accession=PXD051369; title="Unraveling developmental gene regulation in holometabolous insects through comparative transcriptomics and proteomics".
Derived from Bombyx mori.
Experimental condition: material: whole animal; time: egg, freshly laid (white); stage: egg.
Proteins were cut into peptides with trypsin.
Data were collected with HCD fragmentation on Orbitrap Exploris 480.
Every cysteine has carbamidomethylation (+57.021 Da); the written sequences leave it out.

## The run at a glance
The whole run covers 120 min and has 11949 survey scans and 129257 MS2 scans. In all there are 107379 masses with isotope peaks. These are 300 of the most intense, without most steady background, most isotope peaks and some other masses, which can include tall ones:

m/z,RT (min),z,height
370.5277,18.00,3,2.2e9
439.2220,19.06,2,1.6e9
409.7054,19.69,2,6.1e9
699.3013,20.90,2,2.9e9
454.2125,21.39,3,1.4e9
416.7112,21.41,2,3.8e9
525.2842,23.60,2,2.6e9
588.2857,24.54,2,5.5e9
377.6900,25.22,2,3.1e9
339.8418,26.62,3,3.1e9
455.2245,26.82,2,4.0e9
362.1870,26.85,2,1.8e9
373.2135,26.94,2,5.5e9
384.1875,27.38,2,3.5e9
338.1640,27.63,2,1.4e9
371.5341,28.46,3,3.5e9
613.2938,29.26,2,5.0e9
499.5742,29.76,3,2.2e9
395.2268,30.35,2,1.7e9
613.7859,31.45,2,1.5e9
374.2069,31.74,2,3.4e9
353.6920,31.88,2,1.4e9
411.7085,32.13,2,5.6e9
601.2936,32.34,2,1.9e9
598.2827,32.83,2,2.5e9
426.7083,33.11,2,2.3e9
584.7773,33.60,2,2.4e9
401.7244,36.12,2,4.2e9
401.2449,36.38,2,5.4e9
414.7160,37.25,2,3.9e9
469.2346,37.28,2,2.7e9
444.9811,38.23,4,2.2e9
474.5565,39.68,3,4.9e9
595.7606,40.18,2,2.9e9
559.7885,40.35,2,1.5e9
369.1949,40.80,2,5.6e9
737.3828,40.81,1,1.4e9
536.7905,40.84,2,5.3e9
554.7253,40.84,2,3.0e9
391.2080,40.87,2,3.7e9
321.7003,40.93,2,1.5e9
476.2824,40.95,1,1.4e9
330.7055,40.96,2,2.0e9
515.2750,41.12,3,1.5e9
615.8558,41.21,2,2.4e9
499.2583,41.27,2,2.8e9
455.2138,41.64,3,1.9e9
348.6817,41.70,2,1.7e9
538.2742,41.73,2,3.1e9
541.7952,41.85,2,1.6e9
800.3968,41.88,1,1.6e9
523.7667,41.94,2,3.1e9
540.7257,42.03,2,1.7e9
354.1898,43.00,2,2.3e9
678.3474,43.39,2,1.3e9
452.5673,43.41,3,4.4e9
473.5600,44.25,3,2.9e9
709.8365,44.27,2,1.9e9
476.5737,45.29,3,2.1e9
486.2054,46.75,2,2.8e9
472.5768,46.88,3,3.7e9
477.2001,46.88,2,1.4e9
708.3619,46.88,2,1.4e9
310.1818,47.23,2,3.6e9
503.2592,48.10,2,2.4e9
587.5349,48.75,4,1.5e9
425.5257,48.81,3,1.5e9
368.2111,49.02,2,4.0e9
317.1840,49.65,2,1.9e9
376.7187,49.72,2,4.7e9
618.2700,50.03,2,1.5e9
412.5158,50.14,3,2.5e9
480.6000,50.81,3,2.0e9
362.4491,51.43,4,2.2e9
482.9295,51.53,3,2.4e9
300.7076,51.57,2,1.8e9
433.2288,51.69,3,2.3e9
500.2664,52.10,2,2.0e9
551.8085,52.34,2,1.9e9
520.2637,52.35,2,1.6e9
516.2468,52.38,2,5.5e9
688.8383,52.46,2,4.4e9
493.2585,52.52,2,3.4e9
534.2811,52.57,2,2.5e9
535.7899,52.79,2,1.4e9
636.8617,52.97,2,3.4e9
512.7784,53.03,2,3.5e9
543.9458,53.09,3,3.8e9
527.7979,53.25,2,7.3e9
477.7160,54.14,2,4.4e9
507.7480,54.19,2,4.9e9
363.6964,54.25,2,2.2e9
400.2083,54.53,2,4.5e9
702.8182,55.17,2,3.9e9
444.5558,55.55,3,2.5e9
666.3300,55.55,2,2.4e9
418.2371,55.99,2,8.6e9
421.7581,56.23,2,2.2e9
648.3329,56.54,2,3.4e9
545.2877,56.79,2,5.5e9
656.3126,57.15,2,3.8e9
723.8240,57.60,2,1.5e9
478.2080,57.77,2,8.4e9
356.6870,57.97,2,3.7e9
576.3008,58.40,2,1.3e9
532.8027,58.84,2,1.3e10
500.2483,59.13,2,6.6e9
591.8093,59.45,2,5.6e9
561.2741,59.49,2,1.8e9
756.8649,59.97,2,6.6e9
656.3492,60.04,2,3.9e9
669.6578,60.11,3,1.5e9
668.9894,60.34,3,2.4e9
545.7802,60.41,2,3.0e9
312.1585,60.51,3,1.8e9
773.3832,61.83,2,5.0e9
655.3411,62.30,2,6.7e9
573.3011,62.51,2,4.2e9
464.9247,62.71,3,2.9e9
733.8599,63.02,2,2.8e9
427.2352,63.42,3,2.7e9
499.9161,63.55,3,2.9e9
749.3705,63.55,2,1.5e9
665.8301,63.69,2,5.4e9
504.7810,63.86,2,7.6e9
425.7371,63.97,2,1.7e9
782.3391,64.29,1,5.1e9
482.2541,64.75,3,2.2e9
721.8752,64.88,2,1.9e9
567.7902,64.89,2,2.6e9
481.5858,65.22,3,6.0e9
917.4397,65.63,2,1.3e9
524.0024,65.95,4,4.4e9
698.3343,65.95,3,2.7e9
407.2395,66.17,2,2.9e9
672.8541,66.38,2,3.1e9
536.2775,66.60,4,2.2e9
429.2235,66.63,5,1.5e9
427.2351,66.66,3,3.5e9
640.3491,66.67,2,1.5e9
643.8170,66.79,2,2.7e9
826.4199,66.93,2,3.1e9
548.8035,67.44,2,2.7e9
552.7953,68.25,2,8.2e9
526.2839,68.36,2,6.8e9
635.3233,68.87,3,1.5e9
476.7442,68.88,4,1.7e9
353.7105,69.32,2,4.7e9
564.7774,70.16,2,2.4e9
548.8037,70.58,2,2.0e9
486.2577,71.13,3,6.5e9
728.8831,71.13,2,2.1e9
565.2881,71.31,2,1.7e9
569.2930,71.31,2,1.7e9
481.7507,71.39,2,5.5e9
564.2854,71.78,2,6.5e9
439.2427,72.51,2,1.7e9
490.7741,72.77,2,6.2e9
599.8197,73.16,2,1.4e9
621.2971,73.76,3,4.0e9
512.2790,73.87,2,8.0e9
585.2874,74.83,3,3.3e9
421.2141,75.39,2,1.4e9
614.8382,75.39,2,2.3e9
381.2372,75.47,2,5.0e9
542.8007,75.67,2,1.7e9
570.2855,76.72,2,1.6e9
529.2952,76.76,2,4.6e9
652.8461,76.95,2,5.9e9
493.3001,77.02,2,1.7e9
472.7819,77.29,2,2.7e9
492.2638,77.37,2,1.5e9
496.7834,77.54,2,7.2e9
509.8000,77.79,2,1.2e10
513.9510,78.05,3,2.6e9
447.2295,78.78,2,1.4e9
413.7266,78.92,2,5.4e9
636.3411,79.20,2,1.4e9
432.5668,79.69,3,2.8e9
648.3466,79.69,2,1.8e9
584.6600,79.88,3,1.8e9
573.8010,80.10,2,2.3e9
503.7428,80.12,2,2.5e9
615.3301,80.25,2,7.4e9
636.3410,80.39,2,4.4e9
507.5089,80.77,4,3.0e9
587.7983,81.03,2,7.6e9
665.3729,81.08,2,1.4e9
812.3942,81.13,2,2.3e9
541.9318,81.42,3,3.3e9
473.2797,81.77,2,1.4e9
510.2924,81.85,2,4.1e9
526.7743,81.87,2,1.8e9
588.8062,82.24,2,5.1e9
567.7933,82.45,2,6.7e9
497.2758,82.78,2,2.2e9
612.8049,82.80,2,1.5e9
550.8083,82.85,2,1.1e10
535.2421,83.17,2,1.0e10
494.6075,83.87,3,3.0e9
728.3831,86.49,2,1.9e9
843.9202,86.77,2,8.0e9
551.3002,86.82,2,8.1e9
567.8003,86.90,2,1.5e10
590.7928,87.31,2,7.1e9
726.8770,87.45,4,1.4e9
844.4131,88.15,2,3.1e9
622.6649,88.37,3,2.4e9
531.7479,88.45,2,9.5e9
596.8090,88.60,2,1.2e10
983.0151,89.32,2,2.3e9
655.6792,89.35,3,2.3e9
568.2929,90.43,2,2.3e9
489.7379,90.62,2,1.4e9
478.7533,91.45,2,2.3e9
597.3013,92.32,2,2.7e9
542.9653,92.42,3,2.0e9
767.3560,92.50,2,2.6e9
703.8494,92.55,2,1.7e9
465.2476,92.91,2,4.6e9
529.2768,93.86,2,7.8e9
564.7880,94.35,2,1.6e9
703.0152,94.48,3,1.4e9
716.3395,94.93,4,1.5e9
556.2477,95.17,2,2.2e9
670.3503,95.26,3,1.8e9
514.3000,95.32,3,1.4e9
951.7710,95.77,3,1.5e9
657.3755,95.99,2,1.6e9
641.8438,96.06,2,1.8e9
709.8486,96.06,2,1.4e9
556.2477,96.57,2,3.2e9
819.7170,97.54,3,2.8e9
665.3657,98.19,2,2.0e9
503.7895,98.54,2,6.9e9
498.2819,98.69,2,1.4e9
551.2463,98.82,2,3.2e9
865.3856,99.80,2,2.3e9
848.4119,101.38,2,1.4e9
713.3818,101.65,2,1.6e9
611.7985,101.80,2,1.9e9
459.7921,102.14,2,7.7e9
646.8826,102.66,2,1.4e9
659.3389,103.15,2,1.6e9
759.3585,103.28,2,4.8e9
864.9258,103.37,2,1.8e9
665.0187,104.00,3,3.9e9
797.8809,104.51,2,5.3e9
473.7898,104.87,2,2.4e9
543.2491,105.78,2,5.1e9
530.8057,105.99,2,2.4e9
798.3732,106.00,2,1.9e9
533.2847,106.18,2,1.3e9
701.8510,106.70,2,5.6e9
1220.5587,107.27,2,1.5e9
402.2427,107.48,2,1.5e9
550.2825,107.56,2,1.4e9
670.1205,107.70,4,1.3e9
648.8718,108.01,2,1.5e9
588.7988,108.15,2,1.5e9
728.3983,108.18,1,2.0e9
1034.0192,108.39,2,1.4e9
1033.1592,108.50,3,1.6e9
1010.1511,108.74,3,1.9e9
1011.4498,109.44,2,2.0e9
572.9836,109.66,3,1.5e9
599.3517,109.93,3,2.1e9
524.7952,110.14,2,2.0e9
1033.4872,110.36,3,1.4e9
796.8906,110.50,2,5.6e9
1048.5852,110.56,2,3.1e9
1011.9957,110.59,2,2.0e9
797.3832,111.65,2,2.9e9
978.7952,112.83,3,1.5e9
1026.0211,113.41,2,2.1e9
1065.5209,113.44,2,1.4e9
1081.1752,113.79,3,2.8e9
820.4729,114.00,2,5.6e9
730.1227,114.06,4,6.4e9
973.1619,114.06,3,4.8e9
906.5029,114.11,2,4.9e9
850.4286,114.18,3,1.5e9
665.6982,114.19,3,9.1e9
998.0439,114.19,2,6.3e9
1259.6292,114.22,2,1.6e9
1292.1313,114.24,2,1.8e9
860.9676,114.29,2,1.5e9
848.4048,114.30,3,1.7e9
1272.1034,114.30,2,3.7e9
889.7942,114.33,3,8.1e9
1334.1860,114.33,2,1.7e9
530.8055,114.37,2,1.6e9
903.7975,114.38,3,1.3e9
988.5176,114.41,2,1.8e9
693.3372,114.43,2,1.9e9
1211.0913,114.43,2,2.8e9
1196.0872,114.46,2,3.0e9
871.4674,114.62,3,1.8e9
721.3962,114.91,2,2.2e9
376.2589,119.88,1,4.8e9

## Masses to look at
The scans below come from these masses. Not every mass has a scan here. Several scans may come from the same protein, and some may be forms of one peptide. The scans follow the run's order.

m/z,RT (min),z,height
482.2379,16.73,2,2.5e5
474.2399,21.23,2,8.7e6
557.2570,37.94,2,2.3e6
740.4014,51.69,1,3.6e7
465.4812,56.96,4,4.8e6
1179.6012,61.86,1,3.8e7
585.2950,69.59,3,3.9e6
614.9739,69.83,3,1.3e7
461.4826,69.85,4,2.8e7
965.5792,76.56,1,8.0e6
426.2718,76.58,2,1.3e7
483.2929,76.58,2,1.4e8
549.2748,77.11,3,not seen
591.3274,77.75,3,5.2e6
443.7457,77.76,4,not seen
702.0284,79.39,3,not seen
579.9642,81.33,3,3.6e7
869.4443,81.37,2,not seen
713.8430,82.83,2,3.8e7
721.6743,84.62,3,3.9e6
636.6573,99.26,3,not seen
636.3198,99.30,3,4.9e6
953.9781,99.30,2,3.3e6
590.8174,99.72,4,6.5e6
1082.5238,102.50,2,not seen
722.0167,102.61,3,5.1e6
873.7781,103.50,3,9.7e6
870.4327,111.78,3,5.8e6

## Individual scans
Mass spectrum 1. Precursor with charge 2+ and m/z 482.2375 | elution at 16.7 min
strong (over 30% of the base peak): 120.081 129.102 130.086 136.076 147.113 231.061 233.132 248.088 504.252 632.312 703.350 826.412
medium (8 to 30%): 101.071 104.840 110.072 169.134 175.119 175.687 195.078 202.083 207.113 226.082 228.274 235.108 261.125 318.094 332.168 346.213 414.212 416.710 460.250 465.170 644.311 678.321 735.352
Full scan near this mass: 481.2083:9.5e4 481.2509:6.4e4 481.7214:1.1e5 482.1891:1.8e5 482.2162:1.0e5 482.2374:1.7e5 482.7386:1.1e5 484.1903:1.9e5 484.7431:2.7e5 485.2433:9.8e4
Labelled peaks:
mz,ion
703.350,y6
233.132,a2
632.312,y5
504.252,y4
175.119,y1
101.071,immonium Q
261.125,b2
332.168,b3
Match: M[Oxidation]IAQSQNR (95%)

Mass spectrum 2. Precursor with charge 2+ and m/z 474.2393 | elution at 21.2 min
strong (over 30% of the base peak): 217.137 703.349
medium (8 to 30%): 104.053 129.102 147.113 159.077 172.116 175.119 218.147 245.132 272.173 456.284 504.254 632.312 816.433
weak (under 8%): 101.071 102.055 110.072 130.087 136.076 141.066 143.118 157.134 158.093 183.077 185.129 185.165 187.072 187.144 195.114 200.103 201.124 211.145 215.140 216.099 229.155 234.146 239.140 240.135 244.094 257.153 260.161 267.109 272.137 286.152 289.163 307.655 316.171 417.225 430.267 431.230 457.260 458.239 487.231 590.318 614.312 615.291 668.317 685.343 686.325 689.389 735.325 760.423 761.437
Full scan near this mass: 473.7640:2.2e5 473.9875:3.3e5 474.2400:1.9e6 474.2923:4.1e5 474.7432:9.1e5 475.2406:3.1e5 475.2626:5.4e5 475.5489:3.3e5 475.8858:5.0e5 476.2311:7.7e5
Compared with scan 1, the neutral mass is about 16.00 Da lighter. Recurring here: scan 1's y1, y4, y5 and y6. Moved by the same mass: that scan's b2 to 245.132, b3 to 316.171.
Labelled peaks:
mz,ion
703.349,y6
217.137,a2
504.254,y4
104.053,immonium M
632.312,y5
245.132,b2
175.119,y1
816.433,y7
686.325,y6-NH3
615.291,y5-NH3
101.071,immonium Q
200.103,internal AQ
272.137,y2-NH3
417.225,y3
487.231,y4-NH3
289.163,y2
685.343,y6-H2O
158.093,y1-NH3
316.171,b3
157.134,internal IA-CO
307.655,y5-H2O++
185.129,internal IA
216.099,internal QS
Match: MIAQSQNR (99%)

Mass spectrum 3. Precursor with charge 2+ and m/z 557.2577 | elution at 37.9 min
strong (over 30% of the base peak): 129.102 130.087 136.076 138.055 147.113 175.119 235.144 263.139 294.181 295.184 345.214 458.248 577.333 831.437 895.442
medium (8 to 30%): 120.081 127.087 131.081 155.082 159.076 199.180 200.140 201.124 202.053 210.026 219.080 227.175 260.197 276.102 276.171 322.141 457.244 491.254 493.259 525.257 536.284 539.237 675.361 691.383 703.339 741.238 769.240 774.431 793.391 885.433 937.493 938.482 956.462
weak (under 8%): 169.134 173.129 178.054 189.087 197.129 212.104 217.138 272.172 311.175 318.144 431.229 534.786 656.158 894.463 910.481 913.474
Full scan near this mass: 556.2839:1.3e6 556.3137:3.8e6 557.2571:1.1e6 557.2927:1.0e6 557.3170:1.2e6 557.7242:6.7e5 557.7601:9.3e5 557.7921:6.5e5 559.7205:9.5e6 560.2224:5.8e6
Labelled peaks:
mz,ion
136.076,immonium Y
129.102,y1-H2O
147.113,y1
577.333,y5
895.442,y8
831.437,y8-CH4SO
130.087,y1-NH3
155.082,b2-CH4SO
260.197,y2
219.080,b2
691.383,y6
525.257,precursor-CH4SO++
276.102,b3
212.104,b3-CH4SO
318.144,internal PGY
431.229,internal PGYL
Match: AM[Oxidation]GM[Oxidation]NPGYLK (99%)

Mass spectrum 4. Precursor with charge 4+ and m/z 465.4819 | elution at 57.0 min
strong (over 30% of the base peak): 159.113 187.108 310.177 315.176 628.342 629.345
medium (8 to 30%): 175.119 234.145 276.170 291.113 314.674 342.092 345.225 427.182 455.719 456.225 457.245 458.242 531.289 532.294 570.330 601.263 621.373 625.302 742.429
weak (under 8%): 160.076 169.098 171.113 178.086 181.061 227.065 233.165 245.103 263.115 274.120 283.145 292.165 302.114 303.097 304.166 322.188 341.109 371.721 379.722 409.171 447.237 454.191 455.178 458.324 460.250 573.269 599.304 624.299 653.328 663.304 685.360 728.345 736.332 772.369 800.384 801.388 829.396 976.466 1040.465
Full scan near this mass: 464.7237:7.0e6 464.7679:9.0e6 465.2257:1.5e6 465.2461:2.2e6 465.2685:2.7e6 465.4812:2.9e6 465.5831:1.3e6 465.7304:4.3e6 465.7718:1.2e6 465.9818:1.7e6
Labelled peaks:
mz,ion
175.119,y1
599.304,y5-CH4SO
829.396,y7-CH4SO
1040.465,y8
171.113,b2
976.466,y8-CH4SO
322.188,y2
663.304,y5
728.345,y6-CH4SO
Match: IGGVQQHVFTEGM[Oxidation]HFR (90%)

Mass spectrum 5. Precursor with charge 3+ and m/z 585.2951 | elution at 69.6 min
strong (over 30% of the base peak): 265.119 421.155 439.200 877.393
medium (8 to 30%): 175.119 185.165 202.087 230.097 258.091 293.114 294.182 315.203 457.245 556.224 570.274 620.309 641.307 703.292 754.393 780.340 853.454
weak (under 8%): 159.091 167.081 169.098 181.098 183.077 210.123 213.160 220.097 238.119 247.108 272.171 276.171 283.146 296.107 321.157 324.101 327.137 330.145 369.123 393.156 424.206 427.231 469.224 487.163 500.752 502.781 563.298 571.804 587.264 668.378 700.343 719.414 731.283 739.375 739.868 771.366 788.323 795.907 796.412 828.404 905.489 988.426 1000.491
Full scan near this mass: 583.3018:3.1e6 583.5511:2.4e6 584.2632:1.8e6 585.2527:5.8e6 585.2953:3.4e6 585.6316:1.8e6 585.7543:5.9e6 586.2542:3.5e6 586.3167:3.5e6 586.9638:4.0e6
Labelled peaks:
mz,ion
641.307,y5
570.274,y4
853.454,b8
185.165,a2
175.119,y1
754.393,y6
500.752,b9++
321.157,y5++
213.160,b2
427.231,b8++
668.378,b6
1000.491,b9
771.366,y13++
700.343,b13-NH3++
469.224,y3
Match: VLSRPDANM[Oxidation]LATMYR (99%)

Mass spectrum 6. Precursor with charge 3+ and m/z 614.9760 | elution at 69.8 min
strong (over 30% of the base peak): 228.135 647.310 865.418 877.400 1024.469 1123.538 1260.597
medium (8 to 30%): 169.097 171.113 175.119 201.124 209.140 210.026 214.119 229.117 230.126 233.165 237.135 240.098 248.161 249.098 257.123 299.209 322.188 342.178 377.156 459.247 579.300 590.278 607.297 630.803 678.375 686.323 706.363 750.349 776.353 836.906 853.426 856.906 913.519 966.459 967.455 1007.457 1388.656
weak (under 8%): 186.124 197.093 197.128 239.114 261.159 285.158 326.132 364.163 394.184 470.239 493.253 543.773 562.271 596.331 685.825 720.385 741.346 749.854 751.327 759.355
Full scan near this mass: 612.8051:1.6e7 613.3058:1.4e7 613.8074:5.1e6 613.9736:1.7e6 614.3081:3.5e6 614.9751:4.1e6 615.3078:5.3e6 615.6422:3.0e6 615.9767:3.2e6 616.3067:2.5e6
Compared with scan 4, the neutral mass is about 15.99 Da lighter. Shared peaks include scan 4's b2, y1 and y2. Moved by the same mass: scan 4's y5 to 647.310, y8 to 1024.469.
Labelled peaks:
mz,ion
1024.469,y8
1123.538,y9
865.418,y15++
1260.597,y10
877.400,y7
647.310,y5
228.135,b3
171.113,b2
175.119,y1
776.353,y6
750.349,y12-NH3++
856.906,y15-NH3++
322.188,y2
214.119,internal GGV
459.247,y3
630.803,y10++
1388.656,y11
209.140,internal HV-CO
237.135,internal HV
257.123,internal QQ
230.126,y3++
686.323,y11-NH3++
836.906,y14++
342.178,internal GGVQ
685.825,y11-H2O++
749.854,y12-H2O++
285.158,internal GVQ
562.271,y9++
394.184,internal QQH
493.253,internal VQQH
720.385,b7
Match: IGGVQQHVFTEGMHFR (99%)

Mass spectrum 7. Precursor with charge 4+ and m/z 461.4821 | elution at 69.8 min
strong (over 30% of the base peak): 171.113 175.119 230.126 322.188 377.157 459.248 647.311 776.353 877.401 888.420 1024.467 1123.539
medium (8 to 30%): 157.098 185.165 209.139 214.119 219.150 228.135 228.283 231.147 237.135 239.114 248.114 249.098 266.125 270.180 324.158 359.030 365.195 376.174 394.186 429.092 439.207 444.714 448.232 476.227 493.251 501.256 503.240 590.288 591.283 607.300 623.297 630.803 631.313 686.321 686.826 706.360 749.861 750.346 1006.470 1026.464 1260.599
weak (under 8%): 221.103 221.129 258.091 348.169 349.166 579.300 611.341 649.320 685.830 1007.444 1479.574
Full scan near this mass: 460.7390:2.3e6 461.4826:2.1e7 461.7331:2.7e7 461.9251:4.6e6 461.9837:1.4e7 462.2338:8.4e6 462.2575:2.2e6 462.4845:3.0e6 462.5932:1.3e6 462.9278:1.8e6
The same neutral mass as scan 6, in a different charge state and at about the same time. Shared peaks include scan 6's y3++, y5, y6, y7, y8, y9, y10 and y10++.
Labelled peaks:
mz,ion
1024.467,y8
647.311,y5
877.401,y7
776.353,y6
459.248,y3
175.119,y1
171.113,b2
322.188,y2
230.126,y3++
1123.539,y9
209.139,internal HV-CO
237.135,internal HV
750.346,y12-NH3++
214.119,internal GGV
590.288,y4
228.135,b3
324.158,y5++
394.186,internal QQH
630.803,y10++
266.125,internal QH
686.826,y11-NH3++ M+1
749.861,y12-H2O++
365.195,internal QHV
157.098,internal GV
493.251,internal VQQH
439.207,y7++
686.321,y11-NH3++
1260.599,y10
1007.444,y8-NH3
685.830,y11-H2O++
Match: IGGVQQHVFTEGMHFR (99%)

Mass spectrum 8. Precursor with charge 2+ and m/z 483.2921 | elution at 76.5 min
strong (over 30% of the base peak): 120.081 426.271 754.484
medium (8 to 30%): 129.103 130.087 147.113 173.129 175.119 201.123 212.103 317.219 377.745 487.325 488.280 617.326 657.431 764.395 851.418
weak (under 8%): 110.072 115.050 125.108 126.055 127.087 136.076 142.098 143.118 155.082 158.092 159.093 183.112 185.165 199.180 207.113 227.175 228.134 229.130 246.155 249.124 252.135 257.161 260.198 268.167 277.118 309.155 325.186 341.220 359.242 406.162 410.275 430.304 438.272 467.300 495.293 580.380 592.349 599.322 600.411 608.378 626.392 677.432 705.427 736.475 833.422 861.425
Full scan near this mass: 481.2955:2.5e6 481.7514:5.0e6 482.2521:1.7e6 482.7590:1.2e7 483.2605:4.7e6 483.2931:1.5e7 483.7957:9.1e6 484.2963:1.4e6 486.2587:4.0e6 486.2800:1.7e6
Labelled peaks:
mz,ion
754.484,y8
426.271,y9++
377.745,y8++
657.431,y7
147.113,y1
129.103,y1-H2O
212.103,b3
317.219,y3
487.325,y5
130.087,y1-NH3
155.082,internal GP
127.087,internal GP-CO
325.186,internal PGLG
438.272,internal PGLGI
115.050,b2
600.411,y6
495.293,internal PGLGIG
430.304,y4
260.198,y2
252.135,internal GPP
268.167,internal PGL
309.155,b4
228.134,internal GLG
341.220,internal GLGI
Match: GGPPGLGIGLK (99%)

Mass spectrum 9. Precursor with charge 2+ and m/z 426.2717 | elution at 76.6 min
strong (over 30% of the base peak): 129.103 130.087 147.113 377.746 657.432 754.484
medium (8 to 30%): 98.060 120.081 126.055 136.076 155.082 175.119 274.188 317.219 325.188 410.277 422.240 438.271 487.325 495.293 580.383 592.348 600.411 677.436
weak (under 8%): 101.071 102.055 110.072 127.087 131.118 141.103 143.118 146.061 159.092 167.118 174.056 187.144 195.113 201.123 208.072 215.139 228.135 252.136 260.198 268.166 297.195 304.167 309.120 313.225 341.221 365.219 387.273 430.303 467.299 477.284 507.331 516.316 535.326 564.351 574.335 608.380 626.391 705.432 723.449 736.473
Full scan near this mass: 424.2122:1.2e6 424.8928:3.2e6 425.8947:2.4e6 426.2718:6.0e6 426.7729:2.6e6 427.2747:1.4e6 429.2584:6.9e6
Compared with scan 8, the neutral mass is about 114.04 Da lighter. The two peak together, so the shorter may have broken off the longer in the ion source. The peaks in common include that scan's y2, y3, y4, y5, y6, y7, y8 and y8++. Moved by the same mass: that scan's b4 to 195.113 (b2 here).
Labelled peaks:
mz,ion
754.484,y8
377.746,y8++
147.113,y1
657.432,y7
129.103,y1-H2O
130.087,y1-NH3
317.219,y3
487.325,y5
325.188,internal PGLG
677.436,a8
592.348,b7
155.082,internal PG
600.411,y6
438.271,internal PGLGI
495.293,internal PGLGIG
422.240,b5
268.166,internal PGL
260.198,y2
430.303,y4
574.335,b7-H2O
564.351,a7
507.331,a6
705.432,b8
365.219,b4
127.087,internal PG-CO
228.135,internal GLG
535.326,b6
167.118,a2
341.221,internal GLGI
195.113,b2
252.136,b3
Match: PPGLGIGLK (99%)

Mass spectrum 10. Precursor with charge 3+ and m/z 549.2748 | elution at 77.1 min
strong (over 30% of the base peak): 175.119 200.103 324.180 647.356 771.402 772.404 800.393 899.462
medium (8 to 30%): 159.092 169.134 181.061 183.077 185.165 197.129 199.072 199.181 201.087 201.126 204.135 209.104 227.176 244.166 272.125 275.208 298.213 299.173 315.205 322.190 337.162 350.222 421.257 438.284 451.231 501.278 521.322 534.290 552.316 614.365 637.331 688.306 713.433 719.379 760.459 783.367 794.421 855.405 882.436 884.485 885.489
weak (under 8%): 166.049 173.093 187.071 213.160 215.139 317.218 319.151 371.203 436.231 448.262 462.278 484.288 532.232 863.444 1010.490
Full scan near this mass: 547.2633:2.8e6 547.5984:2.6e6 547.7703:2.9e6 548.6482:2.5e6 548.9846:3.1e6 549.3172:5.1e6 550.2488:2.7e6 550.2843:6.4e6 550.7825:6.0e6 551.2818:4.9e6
Labelled peaks:
mz,ion
185.165,a2
204.135,y2
451.231,y9-H2O++
719.379,y7
448.262,y4
317.218,y3
213.160,b2
Match: IVQAEGEAEAAEMLGK (90%)
Likely also present: RVDITADIILSGDKK (3+, m/z 548.65): y2 275.208, b3 371.203, b4 484.288, y5 534.290, y7 760.459, b7 771.402, b8 884.485

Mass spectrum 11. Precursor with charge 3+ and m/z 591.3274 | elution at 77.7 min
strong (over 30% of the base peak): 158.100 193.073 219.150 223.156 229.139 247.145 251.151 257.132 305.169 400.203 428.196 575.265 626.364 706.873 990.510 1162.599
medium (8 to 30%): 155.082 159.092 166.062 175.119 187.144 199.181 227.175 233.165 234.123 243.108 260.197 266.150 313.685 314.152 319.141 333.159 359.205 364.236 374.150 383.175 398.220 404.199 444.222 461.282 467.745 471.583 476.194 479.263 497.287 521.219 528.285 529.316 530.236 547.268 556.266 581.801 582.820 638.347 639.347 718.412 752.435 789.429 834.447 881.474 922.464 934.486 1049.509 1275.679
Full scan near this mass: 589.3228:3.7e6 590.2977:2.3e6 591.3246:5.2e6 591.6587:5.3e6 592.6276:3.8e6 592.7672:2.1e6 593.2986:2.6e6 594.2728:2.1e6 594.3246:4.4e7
Labelled peaks:
mz,ion
219.150,a2
247.145,b2
1162.599,y10
706.873,y12++
364.236,internal LHL
1275.679,y11
1049.509,y9
398.220,internal FLH
638.347,y11++
582.820,b10-H2O++
467.745,y8++
718.412,y6
934.486,y8
471.583,y12+++
497.287,b4
479.263,internal HLLD
260.197,y2
581.801,y10++
Match: VFLHLLDTDKESNIK (99%)

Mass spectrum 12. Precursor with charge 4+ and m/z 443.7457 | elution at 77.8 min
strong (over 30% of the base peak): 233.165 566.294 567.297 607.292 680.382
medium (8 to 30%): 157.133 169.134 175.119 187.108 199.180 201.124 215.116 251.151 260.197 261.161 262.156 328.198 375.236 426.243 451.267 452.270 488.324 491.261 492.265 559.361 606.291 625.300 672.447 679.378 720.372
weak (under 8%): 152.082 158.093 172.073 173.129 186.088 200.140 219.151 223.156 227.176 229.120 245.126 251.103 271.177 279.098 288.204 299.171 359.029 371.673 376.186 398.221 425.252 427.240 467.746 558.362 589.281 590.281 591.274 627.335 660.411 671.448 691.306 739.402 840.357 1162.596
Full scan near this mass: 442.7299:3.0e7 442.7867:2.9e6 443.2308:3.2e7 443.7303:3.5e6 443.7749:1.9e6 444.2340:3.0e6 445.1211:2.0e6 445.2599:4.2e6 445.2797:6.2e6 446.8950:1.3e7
Same neutral mass as scan 11, at another charge and at about the same time. Recurring here: that scan's y2, y8++ and y10.
Labelled peaks:
mz,ion
260.197,y2
219.151,a2
467.746,y8++
1162.596,y10
Match: VFLHLLDTDKESNIK (60%) or other (40%)

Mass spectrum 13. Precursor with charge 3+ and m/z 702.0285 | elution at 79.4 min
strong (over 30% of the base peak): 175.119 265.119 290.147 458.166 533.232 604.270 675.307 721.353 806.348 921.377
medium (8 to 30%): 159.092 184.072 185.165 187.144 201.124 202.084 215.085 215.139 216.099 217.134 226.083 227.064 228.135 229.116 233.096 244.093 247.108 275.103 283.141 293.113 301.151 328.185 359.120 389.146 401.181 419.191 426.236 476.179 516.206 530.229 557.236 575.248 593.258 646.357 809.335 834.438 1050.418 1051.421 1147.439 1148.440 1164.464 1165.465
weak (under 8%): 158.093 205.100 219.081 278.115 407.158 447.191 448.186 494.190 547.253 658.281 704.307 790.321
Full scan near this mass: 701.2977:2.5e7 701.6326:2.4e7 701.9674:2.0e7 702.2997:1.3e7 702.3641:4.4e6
Labelled peaks:
mz,ion
675.307,b6-NH3
721.353,y6
201.124,a2
834.438,y7
229.116,b2
Match: VEGDKYQISIHLPGYEQK (60%) or other (40%)

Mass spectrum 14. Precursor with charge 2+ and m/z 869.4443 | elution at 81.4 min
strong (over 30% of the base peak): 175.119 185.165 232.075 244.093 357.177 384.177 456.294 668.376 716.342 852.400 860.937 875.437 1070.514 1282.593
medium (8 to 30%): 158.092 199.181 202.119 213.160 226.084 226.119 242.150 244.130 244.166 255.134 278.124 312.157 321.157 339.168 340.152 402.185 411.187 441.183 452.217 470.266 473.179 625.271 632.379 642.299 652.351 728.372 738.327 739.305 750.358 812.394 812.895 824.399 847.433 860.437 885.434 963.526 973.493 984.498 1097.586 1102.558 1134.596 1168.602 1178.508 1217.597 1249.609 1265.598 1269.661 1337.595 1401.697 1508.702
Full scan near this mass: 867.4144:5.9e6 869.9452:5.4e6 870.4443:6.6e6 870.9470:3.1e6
Compared with scan 5, the neutral mass is about 15.99 Da lighter. The peaks in common include scan 5's b2, b6 and y1. Shifted by that mass: that scan's b9 to 984.498.
Labelled peaks:
mz,ion
1282.593,y11
175.119,y1
668.376,b6
1070.514,y9
456.294,b4
860.937,precursor-NH3++
185.165,a2
213.160,b2
860.437,precursor-H2O++
321.157,y2-NH3
984.498,b9
1508.702,y13-NH3
158.092,y1-NH3
1269.661,b12
1097.586,b10
885.434,y7
Match: VLSRPDANMLATMYR (99%)

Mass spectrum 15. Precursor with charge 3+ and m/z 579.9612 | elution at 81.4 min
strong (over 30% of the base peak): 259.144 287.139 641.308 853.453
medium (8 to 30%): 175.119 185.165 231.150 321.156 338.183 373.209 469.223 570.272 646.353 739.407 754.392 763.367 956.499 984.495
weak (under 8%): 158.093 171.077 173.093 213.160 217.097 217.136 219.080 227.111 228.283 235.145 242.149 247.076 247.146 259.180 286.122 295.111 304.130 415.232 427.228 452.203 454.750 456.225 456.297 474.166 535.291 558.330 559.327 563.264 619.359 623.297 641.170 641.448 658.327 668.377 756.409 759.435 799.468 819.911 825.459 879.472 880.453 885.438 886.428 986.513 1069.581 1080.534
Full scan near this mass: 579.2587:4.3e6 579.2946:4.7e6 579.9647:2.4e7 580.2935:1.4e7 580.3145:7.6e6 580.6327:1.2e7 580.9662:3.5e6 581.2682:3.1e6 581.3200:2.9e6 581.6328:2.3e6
The same neutral mass as scan 14, at another charge and at about the same time. Shared peaks include that scan's b2, b4, b6, b9, y1 and y7.
Labelled peaks:
mz,ion
641.308,y5
853.453,b8
570.272,y4
754.392,y6
984.495,b9
338.183,y2
956.499,a9
175.119,y1
185.165,a2
321.156,y5++
469.223,y3
739.407,b7
763.367,y13++
668.377,b6
623.297,y5-H2O
885.438,y7
158.093,y1-NH3
825.459,a8
819.911,y14++
456.297,b4
427.228,b8++
173.093,internal AT
213.160,b2
295.111,internal MY
Match: VLSRPDANMLATMYR (90%)

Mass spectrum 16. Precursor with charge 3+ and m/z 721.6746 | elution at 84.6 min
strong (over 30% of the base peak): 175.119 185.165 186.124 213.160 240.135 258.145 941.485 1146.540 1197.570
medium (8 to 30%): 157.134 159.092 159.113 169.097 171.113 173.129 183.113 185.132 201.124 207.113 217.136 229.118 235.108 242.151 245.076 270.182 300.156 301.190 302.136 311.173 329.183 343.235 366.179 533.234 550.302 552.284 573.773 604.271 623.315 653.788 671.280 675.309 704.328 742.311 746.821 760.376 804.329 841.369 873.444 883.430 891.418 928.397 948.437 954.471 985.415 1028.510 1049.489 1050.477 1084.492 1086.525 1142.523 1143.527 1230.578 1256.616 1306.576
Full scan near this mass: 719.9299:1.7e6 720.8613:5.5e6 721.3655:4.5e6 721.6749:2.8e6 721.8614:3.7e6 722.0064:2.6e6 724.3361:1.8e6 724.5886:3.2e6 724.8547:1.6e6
Labelled peaks:
mz,ion
1146.540,y10
175.119,y1
240.135,b3-H2O
258.145,b3
760.376,y6
201.124,b2
573.773,y10++
329.183,internal SGLA
623.315,y5
653.788,y11++
948.437,y8
173.129,a2
552.284,y4
242.151,internal GLA
804.329,y14++
300.156,internal ALD
891.418,y7
1306.576,y11
1049.489,y9
183.113,b2-H2O
746.821,y13++
Match: LSGLALDADCPTGMHATFER at M+1 (98%)

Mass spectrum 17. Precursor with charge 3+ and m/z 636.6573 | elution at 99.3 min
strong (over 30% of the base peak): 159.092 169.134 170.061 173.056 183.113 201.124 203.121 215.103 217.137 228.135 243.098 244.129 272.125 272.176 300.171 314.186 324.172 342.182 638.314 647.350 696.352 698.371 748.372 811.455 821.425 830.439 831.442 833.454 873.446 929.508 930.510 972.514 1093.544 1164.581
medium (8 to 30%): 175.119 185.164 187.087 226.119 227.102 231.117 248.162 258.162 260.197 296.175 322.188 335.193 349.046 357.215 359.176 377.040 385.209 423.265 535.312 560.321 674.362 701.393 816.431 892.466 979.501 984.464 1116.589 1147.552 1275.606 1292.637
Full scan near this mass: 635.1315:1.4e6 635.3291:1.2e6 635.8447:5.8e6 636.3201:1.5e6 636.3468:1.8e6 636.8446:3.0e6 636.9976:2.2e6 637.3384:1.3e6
Labelled peaks:
mz,ion
272.125,b3
244.129,a3
1164.581,y10
1093.544,y9
696.352,y12++
638.314,y11-NH3++
821.425,y6
173.056,b2
979.501,y8
359.176,internal MVQ
1275.606,y11-NH3
892.466,y7
385.209,b4
357.215,a4
1147.552,y10-NH3
674.362,y5
1292.637,y11
560.321,y4
260.197,y2
423.265,y3
Match: N[Deamidated]GVLMVQANSAFNHYLK at M+1 (90%)

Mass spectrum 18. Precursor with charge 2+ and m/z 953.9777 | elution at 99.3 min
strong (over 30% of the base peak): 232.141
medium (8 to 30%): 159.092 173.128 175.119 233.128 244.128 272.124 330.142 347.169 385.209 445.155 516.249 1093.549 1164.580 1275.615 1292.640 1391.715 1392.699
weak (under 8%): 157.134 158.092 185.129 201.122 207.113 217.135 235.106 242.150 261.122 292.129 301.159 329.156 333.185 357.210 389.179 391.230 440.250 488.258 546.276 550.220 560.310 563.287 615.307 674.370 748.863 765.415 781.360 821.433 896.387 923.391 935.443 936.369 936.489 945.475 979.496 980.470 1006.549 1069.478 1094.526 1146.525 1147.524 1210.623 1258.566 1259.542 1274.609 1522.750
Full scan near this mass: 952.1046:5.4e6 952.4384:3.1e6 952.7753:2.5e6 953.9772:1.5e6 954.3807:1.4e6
Labelled peaks:
mz,ion
272.124,b3
1164.580,y10
1292.640,y11
516.249,b5
385.209,b4
1275.615,y11-NH3
1391.715,y12
1093.549,y9
244.128,a3
1522.750,y13
821.433,y6
488.258,a5
979.496,y8
945.475,precursor-NH3++
Match: N[Deamidated]GVLMVQANSAFNHYLK (98%)

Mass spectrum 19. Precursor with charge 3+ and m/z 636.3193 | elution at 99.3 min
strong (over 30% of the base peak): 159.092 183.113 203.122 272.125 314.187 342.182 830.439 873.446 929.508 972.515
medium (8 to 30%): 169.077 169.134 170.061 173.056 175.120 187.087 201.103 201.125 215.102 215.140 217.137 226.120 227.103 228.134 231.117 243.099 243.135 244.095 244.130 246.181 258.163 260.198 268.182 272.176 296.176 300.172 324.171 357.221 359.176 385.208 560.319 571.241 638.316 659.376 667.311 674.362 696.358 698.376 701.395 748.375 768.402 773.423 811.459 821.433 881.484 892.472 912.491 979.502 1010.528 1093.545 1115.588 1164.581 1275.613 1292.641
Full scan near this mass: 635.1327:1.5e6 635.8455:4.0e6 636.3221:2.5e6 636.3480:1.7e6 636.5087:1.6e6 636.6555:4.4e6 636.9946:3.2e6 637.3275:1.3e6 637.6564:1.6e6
The same neutral mass as scan 18, in a different charge state and at about the same time. Shared peaks include that scan's b3, b4, y6, y8, y9, y10 and y11.
Labelled peaks:
mz,ion
272.125,b3
1164.581,y10
244.130,a3
1093.545,y9
173.056,b2
821.433,y6
638.316,y11-NH3++
979.502,y8
385.208,b4
892.472,y7
560.319,y4
1292.641,y11
696.358,y12++
1275.613,y11-NH3
260.198,y2
674.362,y5
Match: N[Deamidated]GVLMVQANSAFNHYLK (95%)

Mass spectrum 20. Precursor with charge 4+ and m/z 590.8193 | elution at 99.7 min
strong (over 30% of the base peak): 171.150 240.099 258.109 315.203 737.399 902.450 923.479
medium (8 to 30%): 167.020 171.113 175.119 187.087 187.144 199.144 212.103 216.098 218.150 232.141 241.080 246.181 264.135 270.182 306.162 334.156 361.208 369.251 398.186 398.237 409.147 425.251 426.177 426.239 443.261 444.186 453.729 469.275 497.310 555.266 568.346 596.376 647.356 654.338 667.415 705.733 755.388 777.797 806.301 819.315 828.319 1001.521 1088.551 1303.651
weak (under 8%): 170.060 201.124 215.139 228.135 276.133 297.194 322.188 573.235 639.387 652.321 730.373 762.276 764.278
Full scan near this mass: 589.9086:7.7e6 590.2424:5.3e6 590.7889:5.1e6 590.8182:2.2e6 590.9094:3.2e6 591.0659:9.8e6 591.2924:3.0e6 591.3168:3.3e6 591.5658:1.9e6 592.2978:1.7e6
Labelled peaks:
mz,ion
902.450,y8
171.150,a2
555.266,y5
1088.551,y10
755.388,y7
199.144,b2
270.182,b3
175.119,y1
654.338,y6
1001.521,y9
369.251,b4
1303.651,y12
596.376,b7
667.415,b8
730.373,y14++
228.135,internal VGA
652.321,y12++
Match: VVAVVGAAAYGVSQSVFTVEGGHR (90%)

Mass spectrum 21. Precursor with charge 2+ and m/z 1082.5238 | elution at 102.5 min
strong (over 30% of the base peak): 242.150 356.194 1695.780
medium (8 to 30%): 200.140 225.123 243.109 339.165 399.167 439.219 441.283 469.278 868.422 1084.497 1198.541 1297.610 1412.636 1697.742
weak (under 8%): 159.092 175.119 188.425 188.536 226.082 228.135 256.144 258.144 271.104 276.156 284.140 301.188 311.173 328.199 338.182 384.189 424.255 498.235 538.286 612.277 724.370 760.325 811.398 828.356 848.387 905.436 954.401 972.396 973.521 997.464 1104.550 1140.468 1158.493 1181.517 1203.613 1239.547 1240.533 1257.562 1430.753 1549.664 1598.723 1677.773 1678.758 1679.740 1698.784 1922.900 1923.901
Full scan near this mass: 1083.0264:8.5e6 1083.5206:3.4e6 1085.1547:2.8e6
Labelled peaks:
mz,ion
356.194,b3
242.150,b2
1695.780,y14
439.219,y3
399.167,internal PWD
1198.541,y10
243.109,internal QN
868.422,y7
469.278,b4
441.283,a4
1412.636,y12
200.140,internal NL-CO
339.165,b3-NH3
1297.610,y11
225.123,b2-NH3
1084.497,y9
848.387,y14++
284.140,internal PW
538.286,y4
498.235,internal PWDV
1598.723,y13
997.464,y8
724.370,y5
228.135,internal NL
256.144,internal PW-CO
276.156,y2
159.092,immonium W
258.144,y2-H2O
612.277,internal PWDVN
1923.901,y16 M+1
811.398,y6
1922.900,y16
338.182,b3-H2O
328.199,a3
1181.517,y10-NH3
Match: IQNLPWDVNSEGSWVYEK (99%)

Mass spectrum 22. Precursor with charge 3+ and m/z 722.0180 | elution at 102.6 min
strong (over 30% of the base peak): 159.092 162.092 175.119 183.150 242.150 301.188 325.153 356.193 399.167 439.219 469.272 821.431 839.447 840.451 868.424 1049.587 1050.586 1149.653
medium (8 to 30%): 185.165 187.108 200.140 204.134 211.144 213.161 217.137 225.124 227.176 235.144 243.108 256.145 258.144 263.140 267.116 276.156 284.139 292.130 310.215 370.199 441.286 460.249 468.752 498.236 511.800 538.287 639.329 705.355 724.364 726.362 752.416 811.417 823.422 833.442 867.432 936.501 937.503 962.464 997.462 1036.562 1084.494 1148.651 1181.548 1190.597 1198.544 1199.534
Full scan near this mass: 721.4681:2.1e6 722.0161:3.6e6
Same neutral mass as scan 21, at another charge and at about the same time. Shared peaks include scan 21's y2, y3, y4, y5, y7, y8, y9 and y10.
Labelled peaks:
mz,ion
356.193,b3
242.150,b2
399.167,internal PWD
159.092,immonium W
868.424,y7
439.219,y3
469.272,b4
840.451,a7 M+1
839.447,a7
752.416,b6
1084.494,y9
538.287,y4
441.286,a4
1198.544,y10
498.236,internal PWDV
225.124,b2-NH3
997.462,y8
276.156,y2
724.364,y5
258.144,y2-H2O
867.432,b7
Match: IQNLPWDVNSEGSWVYEK (99%)

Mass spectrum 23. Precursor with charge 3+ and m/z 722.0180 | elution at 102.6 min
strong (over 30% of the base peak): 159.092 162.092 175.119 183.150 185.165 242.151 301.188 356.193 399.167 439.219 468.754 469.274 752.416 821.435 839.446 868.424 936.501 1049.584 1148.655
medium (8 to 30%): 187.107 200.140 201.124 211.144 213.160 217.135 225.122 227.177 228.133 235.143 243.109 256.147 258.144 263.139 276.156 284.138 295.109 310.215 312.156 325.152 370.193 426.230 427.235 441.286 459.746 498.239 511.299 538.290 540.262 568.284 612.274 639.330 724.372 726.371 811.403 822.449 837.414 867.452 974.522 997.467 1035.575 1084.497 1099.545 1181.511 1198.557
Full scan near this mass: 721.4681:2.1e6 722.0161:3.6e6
The same precursor as scan 22 and at about the same time. The peaks in common include that scan's y2, y3, y4, y5, y7, y8, y9 and y10.
Labelled peaks:
mz,ion
356.193,b3
839.446,a7
242.151,b2
399.167,internal PWD
159.092,immonium W
868.424,y7
439.219,y3
469.274,b4
752.416,b6
1198.557,y10
1084.497,y9
538.290,y4
997.467,y8
724.372,y5
225.122,b2-NH3
441.286,a4
498.239,internal PWDV
811.403,y6
276.156,y2
867.452,b7
258.144,y2-H2O
1181.511,y10-NH3
Match: IQNLPWDVNSEGSWVYEK (99%)

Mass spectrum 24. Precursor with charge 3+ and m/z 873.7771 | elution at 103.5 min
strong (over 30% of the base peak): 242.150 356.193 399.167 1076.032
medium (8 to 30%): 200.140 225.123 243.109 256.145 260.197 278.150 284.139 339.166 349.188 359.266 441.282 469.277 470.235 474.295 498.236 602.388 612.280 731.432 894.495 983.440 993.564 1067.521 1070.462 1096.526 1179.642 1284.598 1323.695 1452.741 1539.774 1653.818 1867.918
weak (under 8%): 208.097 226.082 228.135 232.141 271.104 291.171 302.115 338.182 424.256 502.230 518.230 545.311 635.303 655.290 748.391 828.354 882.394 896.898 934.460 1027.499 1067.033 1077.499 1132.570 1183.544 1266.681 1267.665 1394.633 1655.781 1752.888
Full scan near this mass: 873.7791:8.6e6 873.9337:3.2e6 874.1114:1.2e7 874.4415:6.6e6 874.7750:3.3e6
Against scan 21, this peptide measures about 455.28 Da heavier. Recurring here: that scan's b2, b3 and b4. Moved by the same mass: that scan's y2 to 731.432 (y6 here), y3 to 894.495 (y7 here), y4 to 993.564 (y8 here), y5 to 1179.642 (y9 here), y6 to 1266.681 (y10 here).
Labelled peaks:
mz,ion
356.193,b3
242.150,b2
399.167,internal PWD
1076.032,y18++
894.495,y7
243.109,internal QN
225.123,b2-NH3
284.139,internal PW
1323.695,y11
1653.818,y14
200.140,internal NL-CO
256.145,internal PW-CO
498.236,internal PWDV
1539.774,y13
469.277,b4
339.166,b3-NH3
441.282,a4
993.564,y8
602.388,y5
260.197,y2
1867.918,y16
731.432,y6
612.280,internal PWDVN
474.295,y4
1067.521,y18-NH3++
359.266,y3
1452.741,y12
1179.642,y9
228.135,internal NL
1752.888,y15
934.460,y16++
1027.499,y17++
302.115,internal WD
1266.681,y10
1132.570,y19++
338.182,b3-H2O
Match: IQNLPWDVNSEGSWVYEKDVLK (99%)

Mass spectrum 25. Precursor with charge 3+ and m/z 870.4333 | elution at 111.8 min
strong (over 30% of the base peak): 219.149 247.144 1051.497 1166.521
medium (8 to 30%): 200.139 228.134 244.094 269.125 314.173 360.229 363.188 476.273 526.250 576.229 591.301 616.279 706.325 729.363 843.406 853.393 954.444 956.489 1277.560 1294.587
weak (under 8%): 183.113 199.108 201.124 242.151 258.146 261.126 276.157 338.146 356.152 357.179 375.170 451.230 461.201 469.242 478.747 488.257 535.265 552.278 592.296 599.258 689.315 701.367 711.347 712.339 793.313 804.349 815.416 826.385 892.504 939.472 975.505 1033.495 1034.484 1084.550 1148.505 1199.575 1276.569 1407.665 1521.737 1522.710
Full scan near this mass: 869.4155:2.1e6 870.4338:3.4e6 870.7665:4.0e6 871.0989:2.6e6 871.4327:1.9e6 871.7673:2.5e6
Labelled peaks:
mz,ion
247.144,b2
1051.497,y9
219.149,a2
1166.521,y10
853.393,y7
616.279,internal PGNSLM[Oxidation]
363.188,y3
591.301,y5
706.325,y6
954.444,y8
476.273,y4
360.229,b3
526.250,y9++
1277.560,y11-NH3
228.134,internal IN
1294.587,y11
269.125,internal PGN
200.139,internal IN-CO
576.229,internal PTFDD
244.094,internal QD
1033.495,y9-H2O
975.505,b9
199.108,internal PT
469.242,internal PGNSL
1407.665,y12
461.201,internal DPTF
357.179,internal LQD
689.315,internal PTFDDL
488.257,internal LM[Oxidation]IN
258.146,y2-H2O
242.151,internal LQ
276.157,y2
261.126,internal LM[Oxidation]
375.170,internal M[Oxidation]IN
1148.505,y10-H2O
183.113,internal SL-H2O
1276.569,y11-H2O
201.124,internal SL
Match: VFLPGNSLM[Oxidation]INLQDPTFDDLSEK (99%)

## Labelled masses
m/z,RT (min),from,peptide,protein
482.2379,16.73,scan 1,M[Oxidation]IAQSQNR,Prohibitin (Q2F5N1)
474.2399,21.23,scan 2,MIAQSQNR,Prohibitin (Q2F5N1)
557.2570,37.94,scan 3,AM[Oxidation]GM[Oxidation]NPGYLK,Prohibitin (Q2F5N1)
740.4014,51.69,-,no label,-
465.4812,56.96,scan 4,IGGVQQHVFTEGM[Oxidation]HFR,Prohibitin (Q2F5N1)
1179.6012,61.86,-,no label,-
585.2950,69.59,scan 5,VLSRPDANM[Oxidation]LATMYR,Prohibitin (Q2F5N1)
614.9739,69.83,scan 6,IGGVQQHVFTEGMHFR,Prohibitin (Q2F5N1)
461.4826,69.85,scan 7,IGGVQQHVFTEGMHFR,Prohibitin (Q2F5N1)
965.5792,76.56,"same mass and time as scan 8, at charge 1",GGPPGLGIGLK,Prohibitin (Q2F5N1)
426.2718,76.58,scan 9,PPGLGIGLK,Prohibitin (Q2F5N1)
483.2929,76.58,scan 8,GGPPGLGIGLK,Prohibitin (Q2F5N1)
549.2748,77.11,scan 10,IVQAEGEAEAAEMLGK,Prohibitin (Q2F5N1)
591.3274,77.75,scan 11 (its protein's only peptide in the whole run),VFLHLLDTDKESNIK,Polyadenylate-binding protein-interacting protein 1 (A0A8R1WGX2) (rests on one peptide)
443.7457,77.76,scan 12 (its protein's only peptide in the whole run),VFLHLLDTDKESNIK (uncertain),"Polyadenylate-binding protein-interacting protein 1 (A0A8R1WGX2), if the peptide is right (rests on one peptide)"
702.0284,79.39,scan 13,VEGDKYQISIHLPGYEQK (uncertain),"Heat shock protein 25.4 (B0ZT34), if the peptide is right"
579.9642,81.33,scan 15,VLSRPDANMLATMYR,Prohibitin (Q2F5N1)
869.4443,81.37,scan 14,VLSRPDANMLATMYR,Prohibitin (Q2F5N1)
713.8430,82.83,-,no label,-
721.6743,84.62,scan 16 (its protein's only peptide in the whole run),LSGLALDADCPTGMHATFER at M+1,Polyadenylate-binding protein-interacting protein 1 (A0A8R1WGX2) (rests on one peptide)
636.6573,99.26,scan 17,N[Deamidated]GVLMVQANSAFNHYLK at M+1,Heat shock protein 25.4 (B0ZT34)
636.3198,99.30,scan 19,N[Deamidated]GVLMVQANSAFNHYLK,Heat shock protein 25.4 (B0ZT34)
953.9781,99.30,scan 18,N[Deamidated]GVLMVQANSAFNHYLK,Heat shock protein 25.4 (B0ZT34)
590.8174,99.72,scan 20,VVAVVGAAAYGVSQSVFTVEGGHR,Prohibitin (Q2F5N1)
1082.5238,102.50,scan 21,IQNLPWDVNSEGSWVYEK,Heat shock protein 25.4 (B0ZT34)
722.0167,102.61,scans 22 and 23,IQNLPWDVNSEGSWVYEK,Heat shock protein 25.4 (B0ZT34)
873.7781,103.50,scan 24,IQNLPWDVNSEGSWVYEKDVLK,Heat shock protein 25.4 (B0ZT34)
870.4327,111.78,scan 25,VFLPGNSLM[Oxidation]INLQDPTFDDLSEK,Prohibitin (Q2F5N1)

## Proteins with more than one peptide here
- Scans 1, 2, 3, 4, 5, 6, 7, 8, 9, 10, 14, 15, 20 and 25: 9 peptides of Prohibitin (693108, Q2F5N1). These scans cover residues 16-50, 57-72, 109-123, 226-251 and 264-294 of its 299 residues.
- Scans 11 and 16: 2 peptides of Polyadenylate-binding protein-interacting protein 1 (101739024, A0A8R1WGX2). These scans cover residues 247-261 and 269-288 of its 397 residues. Scan 12 may belong here too.
- Scans 17, 18, 19, 21, 22, 23 and 24: 3 peptides of Heat shock protein 25.4 (100141506, B0ZT34). These scans cover residues 104-142 of its 223 residues. Scan 13 may belong here too.